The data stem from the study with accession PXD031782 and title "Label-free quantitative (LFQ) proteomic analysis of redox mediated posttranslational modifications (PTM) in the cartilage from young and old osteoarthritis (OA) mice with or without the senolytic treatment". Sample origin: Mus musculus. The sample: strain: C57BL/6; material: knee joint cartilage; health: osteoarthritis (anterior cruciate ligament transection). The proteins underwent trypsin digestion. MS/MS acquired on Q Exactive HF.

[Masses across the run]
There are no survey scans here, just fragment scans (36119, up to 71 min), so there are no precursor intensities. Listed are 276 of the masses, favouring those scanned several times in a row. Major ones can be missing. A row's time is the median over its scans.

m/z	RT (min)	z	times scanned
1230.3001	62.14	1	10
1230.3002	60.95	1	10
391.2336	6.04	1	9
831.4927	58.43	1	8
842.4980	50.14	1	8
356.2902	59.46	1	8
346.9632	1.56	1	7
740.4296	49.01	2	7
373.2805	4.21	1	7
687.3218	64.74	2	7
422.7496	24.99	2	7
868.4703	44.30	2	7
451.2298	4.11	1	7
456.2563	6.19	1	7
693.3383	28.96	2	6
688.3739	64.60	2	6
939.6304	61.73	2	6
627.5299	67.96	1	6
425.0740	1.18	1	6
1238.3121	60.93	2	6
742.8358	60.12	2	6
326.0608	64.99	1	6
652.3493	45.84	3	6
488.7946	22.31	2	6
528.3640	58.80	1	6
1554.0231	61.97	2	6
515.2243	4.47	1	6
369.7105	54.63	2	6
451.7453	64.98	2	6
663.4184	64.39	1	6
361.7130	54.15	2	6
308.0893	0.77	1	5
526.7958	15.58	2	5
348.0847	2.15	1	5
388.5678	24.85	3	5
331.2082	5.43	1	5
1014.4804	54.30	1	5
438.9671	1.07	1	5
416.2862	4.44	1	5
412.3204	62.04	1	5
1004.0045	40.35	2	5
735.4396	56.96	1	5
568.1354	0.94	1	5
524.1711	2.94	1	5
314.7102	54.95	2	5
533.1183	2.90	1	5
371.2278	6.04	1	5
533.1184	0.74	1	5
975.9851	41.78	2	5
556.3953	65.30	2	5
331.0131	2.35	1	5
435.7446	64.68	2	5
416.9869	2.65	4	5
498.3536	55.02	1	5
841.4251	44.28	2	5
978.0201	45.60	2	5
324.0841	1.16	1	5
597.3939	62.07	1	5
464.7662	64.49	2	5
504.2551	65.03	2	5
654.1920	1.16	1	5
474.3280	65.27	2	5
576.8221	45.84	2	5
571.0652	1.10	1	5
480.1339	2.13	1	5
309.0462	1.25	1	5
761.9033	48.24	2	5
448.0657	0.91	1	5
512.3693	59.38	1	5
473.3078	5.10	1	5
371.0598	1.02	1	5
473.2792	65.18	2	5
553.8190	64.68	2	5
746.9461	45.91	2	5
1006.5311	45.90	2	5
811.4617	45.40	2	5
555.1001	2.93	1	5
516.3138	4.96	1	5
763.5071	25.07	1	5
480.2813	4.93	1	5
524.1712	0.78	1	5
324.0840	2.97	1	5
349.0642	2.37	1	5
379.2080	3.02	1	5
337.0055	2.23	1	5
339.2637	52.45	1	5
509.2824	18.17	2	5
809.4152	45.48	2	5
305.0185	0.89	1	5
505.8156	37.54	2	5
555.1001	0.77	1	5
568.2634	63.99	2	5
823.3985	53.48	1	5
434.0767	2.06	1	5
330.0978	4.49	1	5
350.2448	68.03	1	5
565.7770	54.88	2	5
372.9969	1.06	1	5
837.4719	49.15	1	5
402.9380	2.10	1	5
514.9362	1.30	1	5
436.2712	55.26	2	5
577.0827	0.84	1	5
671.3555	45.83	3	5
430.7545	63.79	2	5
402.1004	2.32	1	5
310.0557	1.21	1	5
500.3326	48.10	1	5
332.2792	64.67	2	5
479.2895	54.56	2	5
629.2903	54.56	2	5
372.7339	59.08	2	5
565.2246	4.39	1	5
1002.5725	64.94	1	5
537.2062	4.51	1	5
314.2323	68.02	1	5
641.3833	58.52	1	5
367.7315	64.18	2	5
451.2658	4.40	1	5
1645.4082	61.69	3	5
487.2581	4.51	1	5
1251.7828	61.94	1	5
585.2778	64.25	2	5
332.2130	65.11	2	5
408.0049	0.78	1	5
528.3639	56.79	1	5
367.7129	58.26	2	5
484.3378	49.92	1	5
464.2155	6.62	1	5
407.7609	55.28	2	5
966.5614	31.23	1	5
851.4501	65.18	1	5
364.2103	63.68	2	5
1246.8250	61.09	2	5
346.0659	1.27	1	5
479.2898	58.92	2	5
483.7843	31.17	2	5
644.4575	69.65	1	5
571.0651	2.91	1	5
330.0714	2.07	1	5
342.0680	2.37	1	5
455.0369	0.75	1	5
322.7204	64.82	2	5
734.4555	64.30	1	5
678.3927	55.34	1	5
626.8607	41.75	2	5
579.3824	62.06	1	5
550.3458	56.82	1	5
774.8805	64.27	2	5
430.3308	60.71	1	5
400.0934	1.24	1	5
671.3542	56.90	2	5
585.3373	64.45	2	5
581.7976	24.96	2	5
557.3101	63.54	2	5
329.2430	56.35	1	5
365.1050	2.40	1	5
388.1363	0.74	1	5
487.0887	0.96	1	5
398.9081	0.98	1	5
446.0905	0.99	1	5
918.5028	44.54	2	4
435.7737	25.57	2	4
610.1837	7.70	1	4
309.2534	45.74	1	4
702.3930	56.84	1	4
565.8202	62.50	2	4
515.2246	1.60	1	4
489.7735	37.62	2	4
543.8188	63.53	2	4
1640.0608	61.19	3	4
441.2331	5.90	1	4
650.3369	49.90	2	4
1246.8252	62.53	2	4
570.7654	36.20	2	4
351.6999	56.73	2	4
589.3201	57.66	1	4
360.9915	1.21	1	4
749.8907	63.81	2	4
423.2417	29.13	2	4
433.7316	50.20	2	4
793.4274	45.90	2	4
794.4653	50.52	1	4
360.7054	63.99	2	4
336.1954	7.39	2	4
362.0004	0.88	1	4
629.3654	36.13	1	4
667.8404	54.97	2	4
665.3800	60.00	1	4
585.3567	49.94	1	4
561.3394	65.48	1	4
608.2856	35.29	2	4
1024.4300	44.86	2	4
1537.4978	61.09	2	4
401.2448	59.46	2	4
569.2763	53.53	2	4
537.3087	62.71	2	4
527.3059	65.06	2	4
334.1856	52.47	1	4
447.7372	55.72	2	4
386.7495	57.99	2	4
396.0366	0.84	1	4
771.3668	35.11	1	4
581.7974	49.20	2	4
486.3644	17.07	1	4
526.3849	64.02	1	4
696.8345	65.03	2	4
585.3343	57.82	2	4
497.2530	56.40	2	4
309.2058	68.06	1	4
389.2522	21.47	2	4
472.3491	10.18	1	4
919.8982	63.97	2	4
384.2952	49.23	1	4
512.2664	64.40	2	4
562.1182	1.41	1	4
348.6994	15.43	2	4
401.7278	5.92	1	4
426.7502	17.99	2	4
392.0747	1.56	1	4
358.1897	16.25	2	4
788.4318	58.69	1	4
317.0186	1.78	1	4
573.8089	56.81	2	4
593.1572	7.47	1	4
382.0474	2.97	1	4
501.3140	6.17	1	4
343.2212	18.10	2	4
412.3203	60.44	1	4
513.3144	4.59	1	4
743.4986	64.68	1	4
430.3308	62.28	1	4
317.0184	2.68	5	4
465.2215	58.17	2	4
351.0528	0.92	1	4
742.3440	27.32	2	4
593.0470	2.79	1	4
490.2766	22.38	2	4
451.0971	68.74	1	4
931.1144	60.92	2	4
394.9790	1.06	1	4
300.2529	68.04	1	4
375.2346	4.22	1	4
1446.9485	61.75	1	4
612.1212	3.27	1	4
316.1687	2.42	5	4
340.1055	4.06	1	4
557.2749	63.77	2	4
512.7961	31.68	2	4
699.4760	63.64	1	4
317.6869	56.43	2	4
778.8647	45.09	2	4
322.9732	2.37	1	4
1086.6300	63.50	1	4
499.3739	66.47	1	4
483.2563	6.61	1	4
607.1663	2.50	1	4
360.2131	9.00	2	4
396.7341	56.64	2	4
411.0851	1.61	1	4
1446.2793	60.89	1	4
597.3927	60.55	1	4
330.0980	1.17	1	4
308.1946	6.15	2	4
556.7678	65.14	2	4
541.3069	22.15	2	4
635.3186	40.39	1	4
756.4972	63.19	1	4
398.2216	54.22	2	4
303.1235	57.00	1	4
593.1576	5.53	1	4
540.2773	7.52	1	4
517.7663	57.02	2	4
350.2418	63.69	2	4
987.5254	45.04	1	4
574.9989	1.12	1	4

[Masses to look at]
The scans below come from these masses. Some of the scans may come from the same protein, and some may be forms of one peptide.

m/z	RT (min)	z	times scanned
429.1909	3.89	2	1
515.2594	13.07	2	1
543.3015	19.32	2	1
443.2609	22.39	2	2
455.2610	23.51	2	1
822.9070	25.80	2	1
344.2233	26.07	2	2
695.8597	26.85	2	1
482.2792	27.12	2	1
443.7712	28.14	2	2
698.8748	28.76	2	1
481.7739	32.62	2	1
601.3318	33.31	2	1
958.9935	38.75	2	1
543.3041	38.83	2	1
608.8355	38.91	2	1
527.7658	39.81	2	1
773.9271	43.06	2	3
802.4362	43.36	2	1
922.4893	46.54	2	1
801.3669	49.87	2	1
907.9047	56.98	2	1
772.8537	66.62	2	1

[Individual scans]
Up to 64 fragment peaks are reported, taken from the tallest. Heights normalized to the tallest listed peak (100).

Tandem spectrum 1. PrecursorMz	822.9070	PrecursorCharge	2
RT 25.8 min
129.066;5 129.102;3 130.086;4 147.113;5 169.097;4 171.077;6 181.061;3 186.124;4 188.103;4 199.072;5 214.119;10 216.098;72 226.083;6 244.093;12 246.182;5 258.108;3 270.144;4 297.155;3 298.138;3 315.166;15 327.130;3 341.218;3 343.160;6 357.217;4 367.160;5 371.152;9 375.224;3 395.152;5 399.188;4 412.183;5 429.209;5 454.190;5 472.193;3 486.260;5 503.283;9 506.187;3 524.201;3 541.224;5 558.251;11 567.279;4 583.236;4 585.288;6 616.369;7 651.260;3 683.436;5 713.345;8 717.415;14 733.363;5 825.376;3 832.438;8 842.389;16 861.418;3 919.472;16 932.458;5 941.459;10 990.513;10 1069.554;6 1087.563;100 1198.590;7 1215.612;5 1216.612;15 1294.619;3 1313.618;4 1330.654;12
Putative peptide: TNVNEPASDTLQEVK [high]
Peak annotations: 129.102 = y1-H2O, 130.086 = y1-NH3, 147.113 = y1, 169.097 = PA internal, 186.124 = NV-CO internal, 188.103 = a2, 199.072 = b2-NH3, 214.119 = NV internal, 216.098 = b2, 226.083 = NE-H2O internal, 244.093 = NE internal, 246.182 = y2, 258.108 = QE internal, 297.155 = b3-H2O, 298.138 = b3-NH3, 315.166 = b3, 343.160 = VNE internal, 357.217 = y3-H2O, 375.224 = y3, 412.183 = b4-NH3, 429.209 = b4, 486.260 = y4-NH3, 503.283 = y4, 541.224 = b5-NH3, 558.251 = b5, 585.288 = PASDTL internal, 616.369 = y5, 717.415 = y6, 832.438 = y7, 919.472 = y8, 990.513 = y9, 1069.554 = y10-H2O, 1087.563 = y10, 1198.590 = y11-H2O, 1216.612 = y11, 1313.618 = y12-NH3, 1330.654 = y12

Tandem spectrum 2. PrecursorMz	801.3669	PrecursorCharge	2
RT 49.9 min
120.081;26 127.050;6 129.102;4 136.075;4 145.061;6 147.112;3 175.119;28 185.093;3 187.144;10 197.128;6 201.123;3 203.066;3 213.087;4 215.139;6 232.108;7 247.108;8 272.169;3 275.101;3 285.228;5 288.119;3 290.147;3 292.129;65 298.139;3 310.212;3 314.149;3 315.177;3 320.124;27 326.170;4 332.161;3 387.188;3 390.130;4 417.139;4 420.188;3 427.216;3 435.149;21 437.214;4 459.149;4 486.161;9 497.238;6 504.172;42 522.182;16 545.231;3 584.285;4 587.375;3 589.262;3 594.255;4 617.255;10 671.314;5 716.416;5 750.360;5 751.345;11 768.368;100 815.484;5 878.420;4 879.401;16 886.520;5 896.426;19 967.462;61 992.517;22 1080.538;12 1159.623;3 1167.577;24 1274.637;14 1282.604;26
Putative peptide: [+57.0215]-DFDSLAQPSFFDR [medium]
Peak annotations: 120.081 = F immonium, 145.061 = a1, 175.119 = y1, 185.093 = PS internal, 201.123 = SL internal, 203.066 = DS internal, 290.147 = y2, 292.129 = a2, 314.149 = PSF-H2O internal, 320.124 = b2, 332.161 = PSF internal, 387.188 = DSLA internal, 417.139 = b3-H2O, 420.188 = y3-NH3, 435.149 = b3, 437.214 = y3, 504.172 = b4-H2O, 522.182 = b4, 584.285 = y4, 594.255 = PSFFD internal, 617.255 = b5-H2O, 671.314 = y5, 750.360 = y6-H2O, 751.345 = y6-NH3, 768.368 = y6, 878.420 = y7-H2O, 879.401 = y7-NH3, 896.426 = y7, 967.462 = y8, 1080.538 = y9, 1167.577 = y10, 1282.604 = y11

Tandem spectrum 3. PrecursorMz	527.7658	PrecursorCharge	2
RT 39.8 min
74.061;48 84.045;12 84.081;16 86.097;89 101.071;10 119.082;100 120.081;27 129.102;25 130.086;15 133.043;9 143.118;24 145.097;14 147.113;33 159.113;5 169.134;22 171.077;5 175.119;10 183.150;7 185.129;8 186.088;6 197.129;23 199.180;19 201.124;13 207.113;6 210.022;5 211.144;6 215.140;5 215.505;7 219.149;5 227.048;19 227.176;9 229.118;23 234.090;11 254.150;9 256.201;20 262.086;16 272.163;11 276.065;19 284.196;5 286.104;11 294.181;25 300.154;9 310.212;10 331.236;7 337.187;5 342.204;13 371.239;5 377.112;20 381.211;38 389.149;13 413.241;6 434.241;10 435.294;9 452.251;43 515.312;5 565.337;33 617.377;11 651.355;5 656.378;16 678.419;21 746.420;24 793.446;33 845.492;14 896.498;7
Putative peptide: TC[+57.0215]DLLASFK [high]
Peak annotations: 74.061 = a1, 84.081 = K-NH3 immonium, 86.097 = L/I immonium, 120.081 = F immonium, 129.102 = y1-H2O, 130.086 = y1-NH3, 133.043 = C(cam) immonium, 147.113 = y1, 185.129 = LA internal, 199.180 = LL-CO internal, 201.124 = DL-CO internal, 227.176 = LL internal, 229.118 = DL internal, 234.090 = a2, 254.150 = LAS-H2O internal, 262.086 = b2, 272.163 = LAS internal, 276.065 = C[+57.0215]D internal, 294.181 = y2, 342.204 = DLL internal, 377.112 = b3, 381.211 = y3, 389.149 = C[+57.0215]DL internal, 413.241 = DLLA internal, 434.241 = y4-H2O, 452.251 = y4, 565.337 = y5, 678.419 = y6, 793.446 = y7

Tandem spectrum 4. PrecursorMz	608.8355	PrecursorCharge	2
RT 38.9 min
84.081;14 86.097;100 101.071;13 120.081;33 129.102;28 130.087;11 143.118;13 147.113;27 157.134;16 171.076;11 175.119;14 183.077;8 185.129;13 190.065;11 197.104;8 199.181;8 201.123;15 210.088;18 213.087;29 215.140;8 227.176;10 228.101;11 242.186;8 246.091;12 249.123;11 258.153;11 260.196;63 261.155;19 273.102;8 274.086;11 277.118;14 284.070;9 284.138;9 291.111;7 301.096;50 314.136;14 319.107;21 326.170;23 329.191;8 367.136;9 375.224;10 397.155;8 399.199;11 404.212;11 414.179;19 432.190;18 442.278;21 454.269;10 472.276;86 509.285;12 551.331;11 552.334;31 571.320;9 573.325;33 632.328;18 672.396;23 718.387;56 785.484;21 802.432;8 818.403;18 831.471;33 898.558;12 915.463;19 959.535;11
Putative peptide: [+57.0215]-C[+57.0215]TLLVTPDLK [medium]
Peak annotations: 84.081 = K-NH3 immonium, 86.097 = L/I immonium, 129.102 = y1-H2O, 130.087 = y1-NH3, 147.113 = y1, 190.065 = a1, 199.181 = LL-CO internal, 201.123 = VT internal, 213.087 = PD internal, 215.140 = TL internal, 227.176 = LL internal, 242.186 = y2-H2O, 260.196 = y2, 291.111 = a2, 301.096 = b2-H2O, 314.136 = TPD internal, 319.107 = b2, 326.170 = PDL internal, 375.224 = y3, 414.179 = b3-H2O, 432.190 = b3, 454.269 = y4-H2O, 472.276 = y4, 573.325 = y5, 672.396 = y6, 785.484 = y7, 898.558 = y8

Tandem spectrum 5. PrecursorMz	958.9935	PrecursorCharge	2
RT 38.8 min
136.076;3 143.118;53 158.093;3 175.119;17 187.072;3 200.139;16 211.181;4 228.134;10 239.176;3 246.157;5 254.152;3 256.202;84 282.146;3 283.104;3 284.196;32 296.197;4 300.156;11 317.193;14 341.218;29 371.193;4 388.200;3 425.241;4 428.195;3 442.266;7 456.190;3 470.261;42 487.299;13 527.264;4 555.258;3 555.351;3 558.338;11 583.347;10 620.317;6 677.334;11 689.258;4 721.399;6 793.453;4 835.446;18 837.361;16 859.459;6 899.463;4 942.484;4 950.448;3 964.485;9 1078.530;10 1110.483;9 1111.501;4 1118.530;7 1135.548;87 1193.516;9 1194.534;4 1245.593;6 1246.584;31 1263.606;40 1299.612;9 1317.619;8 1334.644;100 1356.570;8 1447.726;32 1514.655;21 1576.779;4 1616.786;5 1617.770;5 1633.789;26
Putative peptide: [+57.0215]-LLGEIAQGNENYAGIAAR [medium]
Peak annotations: 136.076 = Y immonium, 143.118 = a1, 158.093 = y1-NH3, 175.119 = y1, 187.072 = GE internal, 246.157 = y2, 256.202 = a2, 282.146 = LGE-H2O internal, 284.196 = b2, 300.156 = LGE internal, 317.193 = y3, 341.218 = b3, 371.193 = GEIA internal, 442.266 = a4, 470.261 = b4, 487.299 = y5, 555.351 = a5, 558.338 = y6, 583.347 = b5, 721.399 = y7, 835.446 = y8, 964.485 = y9, 1078.530 = y10, 1118.530 = y11-NH3, 1135.548 = y11, 1245.593 = y12-H2O, 1246.584 = y12-NH3, 1263.606 = y12, 1317.619 = y13-NH3, 1334.644 = y13, 1447.726 = y14, 1576.779 = y15, 1633.789 = y16

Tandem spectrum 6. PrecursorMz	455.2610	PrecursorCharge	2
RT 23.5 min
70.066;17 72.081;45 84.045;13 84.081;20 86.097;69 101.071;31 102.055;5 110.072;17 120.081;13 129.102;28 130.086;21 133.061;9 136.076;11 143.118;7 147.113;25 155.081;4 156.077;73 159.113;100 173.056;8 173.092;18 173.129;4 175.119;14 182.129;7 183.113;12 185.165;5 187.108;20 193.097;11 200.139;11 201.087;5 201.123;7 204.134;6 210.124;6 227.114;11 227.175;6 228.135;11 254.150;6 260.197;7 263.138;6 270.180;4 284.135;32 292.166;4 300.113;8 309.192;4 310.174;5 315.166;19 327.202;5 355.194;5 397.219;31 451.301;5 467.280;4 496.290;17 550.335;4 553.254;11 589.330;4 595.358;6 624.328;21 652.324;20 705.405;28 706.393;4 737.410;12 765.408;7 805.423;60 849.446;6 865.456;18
Putative peptide: SVQVVLGAH [high]
Peak annotations: 72.081 = V immonium, 84.045 = Q-NH3 immonium, 86.097 = L/I immonium, 101.071 = Q immonium, 110.072 = H immonium, 156.077 = y1, 159.113 = a2, 187.108 = b2, 200.139 = VQ-CO internal, 227.114 = y2, 228.135 = VQ internal, 270.180 = VLG internal, 284.135 = y3, 315.166 = b3, 327.202 = VQV internal, 397.219 = y4, 496.290 = y5, 595.358 = y6, 706.393 = y7-NH3

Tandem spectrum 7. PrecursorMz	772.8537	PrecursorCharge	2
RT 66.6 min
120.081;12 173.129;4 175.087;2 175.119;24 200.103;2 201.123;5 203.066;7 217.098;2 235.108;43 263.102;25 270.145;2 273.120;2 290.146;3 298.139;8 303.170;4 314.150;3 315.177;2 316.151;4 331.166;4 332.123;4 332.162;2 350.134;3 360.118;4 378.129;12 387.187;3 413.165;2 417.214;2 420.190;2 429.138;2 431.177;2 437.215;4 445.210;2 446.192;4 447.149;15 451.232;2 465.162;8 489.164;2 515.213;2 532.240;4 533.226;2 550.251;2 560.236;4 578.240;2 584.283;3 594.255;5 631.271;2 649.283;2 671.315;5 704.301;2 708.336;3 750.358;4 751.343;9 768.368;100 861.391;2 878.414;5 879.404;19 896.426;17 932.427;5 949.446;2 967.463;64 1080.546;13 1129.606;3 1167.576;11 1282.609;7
Putative peptide: DFDSLAQPSFFDR [high]
Peak annotations: 120.081 = F immonium, 173.129 = SL-CO internal, 175.119 = y1, 200.103 = AQ internal, 201.123 = SL internal, 203.066 = DS internal, 235.108 = a2, 263.102 = b2, 273.120 = y2-NH3, 290.146 = y2, 298.139 = DSL-H2O internal, 314.150 = PSF-H2O internal, 316.151 = DSL internal, 332.162 = PSF internal, 350.134 = a3, 360.118 = b3-H2O, 378.129 = b3, 387.187 = DSLA internal, 420.190 = y3-NH3, 437.215 = y3, 447.149 = b4-H2O, 465.162 = b4, 550.251 = a5, 560.236 = b5-H2O, 578.240 = b5, 584.283 = y4, 594.255 = PSFFD internal, 631.271 = b6-H2O, 649.283 = b6, 671.315 = y5, 750.358 = y6-H2O, 751.343 = y6-NH3, 768.368 = y6, 878.414 = y7-H2O, 879.404 = y7-NH3, 896.426 = y7, 949.446 = y8-H2O, 967.463 = y8, 1080.546 = y9, 1167.576 = y10, 1282.609 = y11

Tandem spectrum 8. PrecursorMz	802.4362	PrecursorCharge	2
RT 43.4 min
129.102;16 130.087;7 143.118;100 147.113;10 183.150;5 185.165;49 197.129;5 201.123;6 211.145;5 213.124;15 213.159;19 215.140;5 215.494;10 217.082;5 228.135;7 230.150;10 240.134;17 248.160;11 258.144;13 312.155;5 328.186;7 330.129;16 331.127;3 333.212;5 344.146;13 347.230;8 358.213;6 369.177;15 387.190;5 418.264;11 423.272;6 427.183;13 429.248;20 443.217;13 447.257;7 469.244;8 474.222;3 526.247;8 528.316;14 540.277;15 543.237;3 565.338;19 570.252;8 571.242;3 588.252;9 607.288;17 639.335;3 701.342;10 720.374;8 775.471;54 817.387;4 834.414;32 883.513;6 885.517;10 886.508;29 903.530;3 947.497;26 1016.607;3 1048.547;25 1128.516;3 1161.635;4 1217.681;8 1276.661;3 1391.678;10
Putative peptide: [+57.0215]-LSESNIQPIFAVTK [medium]
Peak annotations: 129.102 = y1-H2O, 130.087 = y1-NH3, 143.118 = a1, 147.113 = y1, 183.150 = PI-CO internal, 201.123 = VT internal, 211.145 = PI internal, 217.082 = SE internal, 228.135 = NI internal, 230.150 = a2, 240.134 = b2-H2O, 248.160 = y2, 258.144 = b2, 347.230 = y3, 358.213 = PIF internal, 369.177 = b3-H2O, 387.190 = b3, 418.264 = y4, 429.248 = PIFA internal, 474.222 = b4, 528.316 = PIFAV internal, 565.338 = y5, 570.252 = b5-H2O, 571.242 = b5-NH3, 588.252 = b5, 701.342 = b6, 775.471 = y7, 885.517 = y8-H2O, 886.508 = y8-NH3, 903.530 = y8, 1016.607 = y9, 1217.681 = y11

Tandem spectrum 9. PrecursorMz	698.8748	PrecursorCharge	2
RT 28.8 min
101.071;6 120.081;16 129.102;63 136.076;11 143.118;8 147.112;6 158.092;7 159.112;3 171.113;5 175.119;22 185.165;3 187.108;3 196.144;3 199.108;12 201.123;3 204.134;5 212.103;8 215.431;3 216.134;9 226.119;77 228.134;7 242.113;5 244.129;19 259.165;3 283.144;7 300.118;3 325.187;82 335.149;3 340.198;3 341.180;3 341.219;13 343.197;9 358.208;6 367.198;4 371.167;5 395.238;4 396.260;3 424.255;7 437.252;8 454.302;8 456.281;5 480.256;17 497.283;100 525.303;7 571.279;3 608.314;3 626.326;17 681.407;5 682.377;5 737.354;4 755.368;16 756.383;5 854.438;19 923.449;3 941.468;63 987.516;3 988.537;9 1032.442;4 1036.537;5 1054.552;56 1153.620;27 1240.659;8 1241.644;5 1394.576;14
Putative peptide: [+57.0215]-VSVISVEEPPQR [fairly high]
Peak annotations: 101.071 = Q immonium, 129.102 = a1, 158.092 = y1-NH3, 159.112 = SV-CO internal, 175.119 = y1, 187.108 = SV internal, 201.123 = IS internal, 216.134 = a2, 226.119 = b2-H2O, 244.129 = b2, 325.187 = b3-H2O, 343.197 = b3, 456.281 = b4, 480.256 = y4-NH3, 497.283 = y4, 525.303 = b5-H2O, 608.314 = y5-H2O, 626.326 = y5, 737.354 = y6-H2O, 755.368 = y6, 854.438 = y7, 923.449 = y8-H2O, 941.468 = y8, 1036.537 = y9-H2O, 1054.552 = y9, 1153.620 = y10, 1240.659 = y11

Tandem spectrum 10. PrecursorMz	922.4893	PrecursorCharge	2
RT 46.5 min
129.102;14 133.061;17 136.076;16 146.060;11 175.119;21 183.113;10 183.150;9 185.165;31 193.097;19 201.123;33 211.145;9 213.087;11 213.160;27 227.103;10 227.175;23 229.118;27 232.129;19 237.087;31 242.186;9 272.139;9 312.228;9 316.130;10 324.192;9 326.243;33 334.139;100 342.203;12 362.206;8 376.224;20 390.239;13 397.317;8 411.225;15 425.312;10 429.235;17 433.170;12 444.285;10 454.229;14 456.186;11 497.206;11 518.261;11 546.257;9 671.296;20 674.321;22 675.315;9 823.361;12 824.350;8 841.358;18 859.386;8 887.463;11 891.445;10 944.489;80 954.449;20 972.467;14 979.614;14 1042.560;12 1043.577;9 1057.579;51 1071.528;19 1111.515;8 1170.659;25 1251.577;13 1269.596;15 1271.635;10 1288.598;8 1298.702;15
Putative peptide: EVLSPGTVNSDTSLVLVN [fairly high]
Peak annotations: 133.061 = y1, 201.123 = a2, 229.118 = b2, 232.129 = y2, 324.192 = b3-H2O, 342.203 = b3, 411.225 = b4-H2O, 429.235 = b4, 444.285 = y4, 1269.596 = b13-H2O

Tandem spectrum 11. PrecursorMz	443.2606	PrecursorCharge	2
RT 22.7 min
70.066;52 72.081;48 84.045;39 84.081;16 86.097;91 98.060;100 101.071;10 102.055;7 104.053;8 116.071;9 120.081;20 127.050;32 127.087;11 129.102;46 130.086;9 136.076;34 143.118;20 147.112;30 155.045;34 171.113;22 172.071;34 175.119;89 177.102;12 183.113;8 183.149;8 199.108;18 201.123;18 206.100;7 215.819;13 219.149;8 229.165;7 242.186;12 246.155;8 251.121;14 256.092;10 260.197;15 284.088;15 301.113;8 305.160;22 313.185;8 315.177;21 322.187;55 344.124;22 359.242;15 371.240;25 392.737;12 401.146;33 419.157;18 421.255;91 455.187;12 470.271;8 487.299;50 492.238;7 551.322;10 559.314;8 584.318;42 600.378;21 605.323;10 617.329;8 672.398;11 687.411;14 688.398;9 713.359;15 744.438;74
Putative peptide: [+57.0215]-LDIQALR [medium]; IGDLGLAAR [very low]
Different peptides fit this precursor.
Peak annotations for the first candidate: 84.045 = Q-NH3 immonium, 86.097 = L/I immonium, 101.071 = Q immonium, 143.118 = a1, 171.113 = b1, 175.119 = y1, 313.185 = IQA internal, 359.242 = y3, 470.271 = y4-NH3, 487.299 = y4, 600.378 = y5

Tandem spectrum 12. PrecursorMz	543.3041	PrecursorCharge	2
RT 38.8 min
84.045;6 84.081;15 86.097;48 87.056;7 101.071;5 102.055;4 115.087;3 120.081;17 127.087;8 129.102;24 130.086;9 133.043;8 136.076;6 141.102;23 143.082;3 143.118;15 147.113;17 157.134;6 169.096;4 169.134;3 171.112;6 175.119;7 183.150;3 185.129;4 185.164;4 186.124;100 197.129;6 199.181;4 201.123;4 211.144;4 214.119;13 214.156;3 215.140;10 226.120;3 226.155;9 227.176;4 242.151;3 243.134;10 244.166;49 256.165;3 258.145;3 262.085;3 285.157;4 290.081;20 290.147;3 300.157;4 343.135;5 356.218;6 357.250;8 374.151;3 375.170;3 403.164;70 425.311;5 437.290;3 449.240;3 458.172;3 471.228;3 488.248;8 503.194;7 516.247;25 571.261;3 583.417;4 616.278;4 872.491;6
Putative peptide: [+57.0215]-GVC[+57.0215]ELLIPK [medium]
Peak annotations: 84.045 = E-H2O immonium, 84.081 = K-NH3 immonium, 86.097 = L/I immonium, 87.056 = a1, 102.055 = E immonium, 129.102 = y1-H2O, 130.086 = y1-NH3, 133.043 = C(cam) immonium, 147.113 = y1, 183.150 = IP-CO internal, 186.124 = a2, 199.181 = LL-CO internal, 211.144 = IP internal, 214.119 = b2, 215.140 = EL-CO internal, 226.155 = y2-H2O, 227.176 = LL internal, 243.134 = EL internal, 244.166 = y2, 262.085 = C[+57.0215]E-CO internal, 290.081 = C[+57.0215]E internal, 356.218 = ELL internal, 357.250 = y3, 374.151 = b3, 403.164 = C[+57.0215]EL internal, 503.194 = b4, 516.247 = C[+57.0215]ELL internal, 583.417 = y5, 616.278 = b5, 872.491 = y7

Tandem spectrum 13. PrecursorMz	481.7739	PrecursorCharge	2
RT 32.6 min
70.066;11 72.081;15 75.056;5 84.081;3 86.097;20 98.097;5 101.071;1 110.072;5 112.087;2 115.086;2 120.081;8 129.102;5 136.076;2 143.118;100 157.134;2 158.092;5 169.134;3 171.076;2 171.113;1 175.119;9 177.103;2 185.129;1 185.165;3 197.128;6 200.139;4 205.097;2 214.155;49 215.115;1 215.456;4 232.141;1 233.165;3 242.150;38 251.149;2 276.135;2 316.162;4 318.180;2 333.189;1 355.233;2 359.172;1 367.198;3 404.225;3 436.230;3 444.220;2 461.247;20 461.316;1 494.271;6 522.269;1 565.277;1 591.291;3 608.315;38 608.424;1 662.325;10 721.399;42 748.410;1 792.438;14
Putative peptide: [+57.0215]-IAIFGATGR [fairly high]
Peak annotations: 86.097 = L/I immonium, 112.087 = R-NH3 immonium, 120.081 = F immonium, 143.118 = a1, 157.134 = AI-CO internal, 158.092 = y1-NH3, 171.113 = b1, 175.119 = y1, 177.103 = FG-CO internal, 185.129 = AI internal, 205.097 = FG internal, 214.155 = a2, 215.115 = y2-NH3, 232.141 = y2, 242.150 = b2, 276.135 = FGA internal, 316.162 = y3-NH3, 318.180 = IFG internal, 333.189 = y3, 355.233 = b3, 404.225 = y4, 444.220 = y5-NH3, 461.247 = y5, 591.291 = y6-NH3, 608.315 = y6, 721.399 = y7, 792.438 = y8

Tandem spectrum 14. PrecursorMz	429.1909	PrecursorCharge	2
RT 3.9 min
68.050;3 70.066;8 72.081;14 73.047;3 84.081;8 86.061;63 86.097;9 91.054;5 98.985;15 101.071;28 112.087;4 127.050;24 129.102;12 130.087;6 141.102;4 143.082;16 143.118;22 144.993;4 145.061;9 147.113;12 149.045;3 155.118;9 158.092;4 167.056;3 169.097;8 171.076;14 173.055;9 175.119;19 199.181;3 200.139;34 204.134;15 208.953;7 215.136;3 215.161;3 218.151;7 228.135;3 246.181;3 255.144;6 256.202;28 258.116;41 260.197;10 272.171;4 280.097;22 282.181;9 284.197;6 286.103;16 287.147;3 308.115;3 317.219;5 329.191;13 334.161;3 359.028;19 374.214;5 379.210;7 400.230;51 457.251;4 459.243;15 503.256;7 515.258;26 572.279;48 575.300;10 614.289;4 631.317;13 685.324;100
Putative peptide: GDP[+15.9949]GDAGPR [fairly high]
Peak annotations: 70.066 = P immonium, 112.087 = R-NH3 immonium, 145.061 = a2, 158.092 = y1-NH3, 173.055 = b2, 175.119 = y1, 255.144 = y2-NH3, 272.171 = y2, 286.103 = b3, 329.191 = y3, 334.161 = y7-H2O++, 400.230 = y4, 515.258 = y5, 572.279 = y6, 685.324 = y7

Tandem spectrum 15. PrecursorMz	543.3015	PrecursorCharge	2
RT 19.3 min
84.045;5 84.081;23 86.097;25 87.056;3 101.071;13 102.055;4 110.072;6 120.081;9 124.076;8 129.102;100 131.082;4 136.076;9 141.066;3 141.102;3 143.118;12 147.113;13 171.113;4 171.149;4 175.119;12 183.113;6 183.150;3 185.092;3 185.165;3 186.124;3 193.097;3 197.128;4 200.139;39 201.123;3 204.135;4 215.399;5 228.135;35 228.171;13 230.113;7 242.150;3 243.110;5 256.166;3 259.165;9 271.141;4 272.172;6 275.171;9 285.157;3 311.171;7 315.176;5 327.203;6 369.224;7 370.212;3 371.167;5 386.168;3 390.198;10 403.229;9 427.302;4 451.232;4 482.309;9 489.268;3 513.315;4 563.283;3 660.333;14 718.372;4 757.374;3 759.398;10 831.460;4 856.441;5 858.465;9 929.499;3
Putative peptide: [+57.0215]-VAVVGNVDAGK [fairly high]
Peak annotations: 84.081 = K-NH3 immonium, 87.056 = N immonium, 129.102 = a1, 143.118 = AV-CO internal, 147.113 = y1, 171.113 = AV internal, 186.124 = y2-H2O, 200.139 = a2, 204.135 = y2, 228.135 = b2, 256.166 = VVG internal, 271.141 = VGN internal, 275.171 = y3, 327.203 = b3, 386.168 = GNVD internal, 390.198 = y4, 489.268 = y5, 660.333 = y7, 759.398 = y8, 858.465 = y9, 929.499 = y10

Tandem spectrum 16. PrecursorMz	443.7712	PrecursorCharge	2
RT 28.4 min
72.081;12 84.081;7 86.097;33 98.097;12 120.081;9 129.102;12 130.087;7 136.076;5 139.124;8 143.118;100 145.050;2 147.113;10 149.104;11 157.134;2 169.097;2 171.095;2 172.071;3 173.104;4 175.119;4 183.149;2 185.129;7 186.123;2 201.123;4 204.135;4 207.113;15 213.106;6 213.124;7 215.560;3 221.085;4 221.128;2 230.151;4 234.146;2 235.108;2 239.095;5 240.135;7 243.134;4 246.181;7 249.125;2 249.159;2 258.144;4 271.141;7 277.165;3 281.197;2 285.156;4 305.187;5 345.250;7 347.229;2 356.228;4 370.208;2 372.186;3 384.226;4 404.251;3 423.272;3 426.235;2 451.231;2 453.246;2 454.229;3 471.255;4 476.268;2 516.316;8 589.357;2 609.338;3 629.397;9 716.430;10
Putative peptide: [+57.0215]-ISIGNVVK [fairly high]
Peak annotations: 72.081 = V immonium, 84.081 = K-NH3 immonium, 86.097 = L/I immonium, 129.102 = y1-H2O, 130.087 = y1-NH3, 143.118 = a1, 147.113 = y1, 172.071 = GN internal, 201.123 = SI internal, 230.151 = y4++, 240.135 = b2-H2O, 246.181 = y2, 258.144 = b2, 271.141 = GNV internal, 285.156 = IGN internal, 345.250 = y3, 370.208 = GNVV internal, 372.186 = SIGN internal, 384.226 = IGNV internal, 516.316 = y5, 629.397 = y6, 716.430 = y7

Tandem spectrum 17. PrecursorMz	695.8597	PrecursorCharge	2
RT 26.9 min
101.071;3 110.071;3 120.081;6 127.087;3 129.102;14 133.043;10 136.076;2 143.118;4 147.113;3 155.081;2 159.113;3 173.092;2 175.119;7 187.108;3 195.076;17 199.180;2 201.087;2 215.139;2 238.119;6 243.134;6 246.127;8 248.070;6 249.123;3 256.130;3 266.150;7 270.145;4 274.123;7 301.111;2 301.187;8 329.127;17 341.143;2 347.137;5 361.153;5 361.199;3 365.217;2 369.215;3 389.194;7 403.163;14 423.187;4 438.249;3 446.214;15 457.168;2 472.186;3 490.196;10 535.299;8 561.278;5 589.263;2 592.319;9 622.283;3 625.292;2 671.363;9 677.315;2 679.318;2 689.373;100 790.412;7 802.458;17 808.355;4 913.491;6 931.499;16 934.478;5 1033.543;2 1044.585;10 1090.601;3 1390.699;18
Putative peptide: VSC[+57.0215]LEIPGPHGPK [high]
Peak annotations: 110.071 = H immonium, 127.087 = PG-CO internal, 129.102 = y1-H2O, 133.043 = C(cam) immonium, 147.113 = y1, 155.081 = PG internal, 159.113 = a2, 187.108 = b2, 215.139 = LE-CO internal, 243.134 = LE internal, 246.127 = C[+57.0215]L-CO internal, 248.070 = SC[+57.0215] internal, 274.123 = C[+57.0215]L internal, 301.187 = y3, 329.127 = b3-H2O, 347.137 = b3, 361.153 = SC[+57.0215]L internal, 365.217 = IPGP internal, 389.194 = PGPH internal, 403.163 = C[+57.0215]LE internal, 438.249 = y4, 446.214 = PGPHG internal, 490.196 = SC[+57.0215]LE internal, 535.299 = y5, 589.263 = b5, 592.319 = y6, 689.373 = y7, 802.458 = y8, 913.491 = y9-H2O, 931.499 = y9, 1044.585 = y10

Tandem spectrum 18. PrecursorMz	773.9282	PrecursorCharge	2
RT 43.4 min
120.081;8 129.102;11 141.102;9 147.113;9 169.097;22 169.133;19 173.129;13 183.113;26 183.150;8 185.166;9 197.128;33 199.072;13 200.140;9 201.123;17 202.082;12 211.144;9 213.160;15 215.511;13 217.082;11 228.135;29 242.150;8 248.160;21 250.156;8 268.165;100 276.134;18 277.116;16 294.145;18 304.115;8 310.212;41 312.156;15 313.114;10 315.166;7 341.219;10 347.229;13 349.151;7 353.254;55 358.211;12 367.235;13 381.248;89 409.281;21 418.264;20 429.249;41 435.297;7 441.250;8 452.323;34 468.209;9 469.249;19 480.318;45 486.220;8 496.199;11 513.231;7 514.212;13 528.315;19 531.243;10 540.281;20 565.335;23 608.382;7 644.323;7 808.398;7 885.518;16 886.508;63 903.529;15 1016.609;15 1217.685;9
Putative peptide: LSESNIQPIFAVTK [high]
Peak annotations: 120.081 = F immonium, 129.102 = y1-H2O, 147.113 = y1, 173.129 = a2, 183.113 = b2-H2O, 201.123 = b2, 248.160 = y2, 304.115 = SES internal, 312.156 = b3-H2O, 315.166 = SNI internal, 347.229 = y3, 358.211 = PIF internal, 418.264 = y4, 429.249 = PIFA internal, 513.231 = b5-H2O, 514.212 = b5-NH3, 528.315 = PIFAV internal, 531.243 = b5, 565.335 = y5, 644.323 = b6, 885.518 = y8-H2O, 886.508 = y8-NH3, 903.529 = y8, 1016.609 = y9, 1217.685 = y11

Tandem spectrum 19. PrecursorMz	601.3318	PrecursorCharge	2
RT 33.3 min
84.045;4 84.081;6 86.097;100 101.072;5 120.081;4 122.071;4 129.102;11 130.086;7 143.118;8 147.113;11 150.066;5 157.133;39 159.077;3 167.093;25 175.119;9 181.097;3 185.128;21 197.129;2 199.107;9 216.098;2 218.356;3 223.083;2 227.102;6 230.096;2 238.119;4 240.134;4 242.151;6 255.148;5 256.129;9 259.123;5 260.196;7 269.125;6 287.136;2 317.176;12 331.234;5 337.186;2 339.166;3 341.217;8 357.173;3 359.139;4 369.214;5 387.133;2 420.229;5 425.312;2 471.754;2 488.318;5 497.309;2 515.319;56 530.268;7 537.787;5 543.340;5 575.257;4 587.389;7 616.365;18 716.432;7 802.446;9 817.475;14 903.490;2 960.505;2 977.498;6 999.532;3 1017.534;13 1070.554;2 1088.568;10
Putative peptide: IAGGTWTPSALK [high]
Peak annotations: 84.081 = K-NH3 immonium, 86.097 = L/I immonium, 129.102 = y1-H2O, 130.086 = y1-NH3, 147.113 = y1, 157.133 = a2, 159.077 = GT internal, 181.097 = TP-H2O internal, 185.128 = b2, 199.107 = TP internal, 216.098 = GGT internal, 238.119 = PSA-H2O internal, 242.151 = b3, 256.129 = PSA internal, 260.196 = y2, 287.136 = AGGT internal, 331.234 = y3, 357.173 = TPSA internal, 369.214 = PSAL internal, 471.754 = y9-H2O++, 497.309 = y5-H2O, 515.319 = y5, 616.365 = y6, 802.446 = y7, 903.490 = y8, 960.505 = y9, 999.532 = y10-H2O, 1017.534 = y10, 1070.554 = y11-H2O, 1088.568 = y11

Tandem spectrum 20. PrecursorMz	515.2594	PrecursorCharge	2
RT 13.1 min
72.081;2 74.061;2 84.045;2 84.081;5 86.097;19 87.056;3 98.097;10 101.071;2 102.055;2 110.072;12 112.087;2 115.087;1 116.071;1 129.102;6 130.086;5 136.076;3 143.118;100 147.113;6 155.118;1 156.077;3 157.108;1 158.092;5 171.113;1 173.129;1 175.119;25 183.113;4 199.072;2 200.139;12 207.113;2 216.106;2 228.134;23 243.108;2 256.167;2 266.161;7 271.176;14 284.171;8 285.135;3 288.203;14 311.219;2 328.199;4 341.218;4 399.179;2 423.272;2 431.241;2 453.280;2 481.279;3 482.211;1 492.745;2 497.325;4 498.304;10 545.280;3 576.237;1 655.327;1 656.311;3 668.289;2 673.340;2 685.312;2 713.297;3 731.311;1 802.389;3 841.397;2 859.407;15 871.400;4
Putative peptide: [+57.0215]-LGEQNFHK [fairly high]
Peak annotations: 84.045 = E-H2O immonium, 84.081 = K-NH3 immonium, 86.097 = L/I immonium, 87.056 = N immonium, 101.071 = Q immonium, 102.055 = E immonium, 110.072 = H immonium, 129.102 = y1-H2O, 130.086 = y1-NH3, 143.118 = a1, 147.113 = y1, 171.113 = b1, 200.139 = a2, 228.134 = b2, 243.108 = QN internal, 266.161 = y2-H2O, 284.171 = y2, 285.135 = FH internal, 399.179 = NFH internal, 431.241 = y3, 545.280 = y4, 656.311 = y5-NH3, 673.340 = y5, 802.389 = y6, 841.397 = y7-H2O, 859.407 = y7

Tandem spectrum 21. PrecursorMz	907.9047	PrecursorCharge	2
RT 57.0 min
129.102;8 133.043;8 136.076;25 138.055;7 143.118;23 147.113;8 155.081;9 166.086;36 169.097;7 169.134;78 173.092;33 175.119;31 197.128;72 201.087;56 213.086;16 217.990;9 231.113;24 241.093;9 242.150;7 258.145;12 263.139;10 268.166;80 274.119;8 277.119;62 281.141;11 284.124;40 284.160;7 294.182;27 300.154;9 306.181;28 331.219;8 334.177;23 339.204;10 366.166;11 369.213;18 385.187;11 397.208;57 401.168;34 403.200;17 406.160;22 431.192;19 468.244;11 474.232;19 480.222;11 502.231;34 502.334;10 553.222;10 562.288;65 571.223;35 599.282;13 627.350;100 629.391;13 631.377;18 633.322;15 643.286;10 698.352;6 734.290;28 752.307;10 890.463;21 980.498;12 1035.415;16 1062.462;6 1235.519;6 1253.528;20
Putative peptide: GGC[+57.0215]GSGLYPDAFAPVAEF [fairly high]
Peak annotations: 133.043 = C(cam) immonium, 136.076 = Y immonium, 166.086 = y1, 258.145 = SGL internal, 268.166 = APV internal, 277.119 = y2-H2O, 284.124 = PDA internal, 300.154 = VAE internal, 334.177 = GLY internal, 339.204 = APVA internal, 366.166 = y3, 397.208 = PVAE internal, 431.192 = PDAF internal, 502.231 = PDAFA internal, 562.288 = y5, 599.282 = PDAFAP internal, 633.322 = y6, 734.290 = b8-H2O, 752.307 = b8, 1035.415 = b11, 1235.519 = b13-H2O, 1253.528 = b13

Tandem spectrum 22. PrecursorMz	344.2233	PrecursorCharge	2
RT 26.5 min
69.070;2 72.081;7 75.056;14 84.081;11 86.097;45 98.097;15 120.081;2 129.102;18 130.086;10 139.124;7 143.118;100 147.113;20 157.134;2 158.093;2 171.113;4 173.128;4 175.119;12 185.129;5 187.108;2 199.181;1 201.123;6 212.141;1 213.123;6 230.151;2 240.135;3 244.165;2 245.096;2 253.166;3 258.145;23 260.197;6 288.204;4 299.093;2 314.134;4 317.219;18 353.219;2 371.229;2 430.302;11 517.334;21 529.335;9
Putative peptide: VASLLGK [very low]; GTVIGIK [very low]
Different peptides fit this precursor.
Peak annotations for the first candidate: 72.081 = V immonium, 84.081 = K-NH3 immonium, 86.097 = L/I immonium, 129.102 = y1-H2O, 130.086 = y1-NH3, 143.118 = a2, 147.113 = y1, 171.113 = b2, 173.128 = SL-CO internal, 187.108 = y2-NH3, 201.123 = SL internal, 230.151 = a3, 240.135 = b3-H2O, 258.145 = b3, 317.219 = y3, 353.219 = b4-H2O, 371.229 = b4, 430.302 = y4, 517.334 = y5

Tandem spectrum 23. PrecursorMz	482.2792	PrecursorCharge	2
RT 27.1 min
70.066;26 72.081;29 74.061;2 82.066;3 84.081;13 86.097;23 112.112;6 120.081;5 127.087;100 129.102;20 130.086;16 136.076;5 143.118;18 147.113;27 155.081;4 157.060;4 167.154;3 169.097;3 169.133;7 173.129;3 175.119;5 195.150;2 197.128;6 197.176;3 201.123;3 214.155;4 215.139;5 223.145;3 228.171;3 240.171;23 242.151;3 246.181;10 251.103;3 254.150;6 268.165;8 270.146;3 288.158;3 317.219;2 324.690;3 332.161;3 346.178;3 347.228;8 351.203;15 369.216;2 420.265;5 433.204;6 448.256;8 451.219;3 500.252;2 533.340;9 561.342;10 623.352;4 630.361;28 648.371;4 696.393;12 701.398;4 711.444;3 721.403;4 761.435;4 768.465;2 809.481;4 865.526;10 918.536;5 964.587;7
Putative peptide: [+57.0215]-PLYSVTVK [fairly high]
Peak annotations: 70.066 = P immonium, 72.081 = V immonium, 74.061 = T immonium, 84.081 = K-NH3 immonium, 86.097 = L/I immonium, 127.087 = a1, 129.102 = y1-H2O, 130.086 = y1-NH3, 136.076 = Y immonium, 147.113 = y1, 155.081 = b1, 173.129 = VT-CO internal, 201.123 = VT internal, 215.139 = y4-NH3++, 228.171 = y2-H2O, 240.171 = a2, 246.181 = y2, 251.103 = YS internal, 268.165 = b2, 270.146 = SVT-H2O internal, 288.158 = SVT internal, 347.228 = y3, 451.219 = YSVT internal, 500.252 = b4-H2O, 696.393 = y6, 809.481 = y7

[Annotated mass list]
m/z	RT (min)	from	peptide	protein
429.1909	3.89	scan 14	GDP[+15.9949]GDAGPR	Col6a2
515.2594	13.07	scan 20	[+57.0215]-LGEQNFHK	Col6a2
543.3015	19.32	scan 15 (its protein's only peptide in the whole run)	[+57.0215]-VAVVGNVDAGK	Gtpbp1 (rests on one peptide)
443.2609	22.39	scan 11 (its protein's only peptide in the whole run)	[+57.0215]-LDIQALR (uncertain)	Myo1f, if the peptide is right (rests on one peptide)
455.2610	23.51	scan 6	SVQVVLGAH	Elane
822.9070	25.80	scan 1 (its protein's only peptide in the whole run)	TNVNEPASDTLQEVK	Cma1 (rests on one peptide)
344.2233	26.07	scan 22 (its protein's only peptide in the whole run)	VASLLGK (only a guess)	Rai14, if the peptide is right (rests on one peptide)
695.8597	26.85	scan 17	VSC[+57.0215]LEIPGPHGPK	Col6a2
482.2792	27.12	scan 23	[+57.0215]-PLYSVTVK	Usp14
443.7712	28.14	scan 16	[+57.0215]-ISIGNVVK	Tln1
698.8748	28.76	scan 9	[+57.0215]-VSVISVEEPPQR	Etfb
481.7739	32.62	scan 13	[+57.0215]-IAIFGATGR	Blvrb
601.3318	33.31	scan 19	IAGGTWTPSALK	Col6a2
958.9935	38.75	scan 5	[+57.0215]-LLGEIAQGNENYAGIAAR (uncertain)	Tln1, if the peptide is right
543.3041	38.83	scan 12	[+57.0215]-GVC[+57.0215]ELLIPK (uncertain)	Myom2, if the peptide is right
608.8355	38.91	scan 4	[+57.0215]-C[+57.0215]TLLVTPDLK (uncertain)	Myom2, if the peptide is right
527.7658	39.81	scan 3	TC[+57.0215]DLLASFK	Serpinb6
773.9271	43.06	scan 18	LSESNIQPIFAVTK	Itgb2
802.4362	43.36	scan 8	[+57.0215]-LSESNIQPIFAVTK (uncertain)	Itgb2, if the peptide is right
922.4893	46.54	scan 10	EVLSPGTVNSDTSLVLVN	Serpinb6
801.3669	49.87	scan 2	[+57.0215]-DFDSLAQPSFFDR (uncertain)	Col6a2, if the peptide is right
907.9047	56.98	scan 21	GGC[+57.0215]GSGLYPDAFAPVAEF	Elane
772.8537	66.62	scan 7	DFDSLAQPSFFDR	Col6a2

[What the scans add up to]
- Scans 3 and 10: 2 peptides of Serpin B6 (Serpinb6, Q60854). These scans cover residues 101-109 and 150-167 of its 378 residues.
- Scans 6 and 21: 2 peptides of Neutrophil elastase (Elane, Q3UP87). These scans cover residues 78-86 and 221-238 of its 265 residues.
- Scans 7, 14, 17, 19 and 20: 5 peptides of Collagen alpha-2(VI) chain (Col6a2, Q02788). These scans cover residues 264-276, 505-513, 712-723, 859-866 and 1016-1028 of its 1034 residues. Scan 2 may belong here too.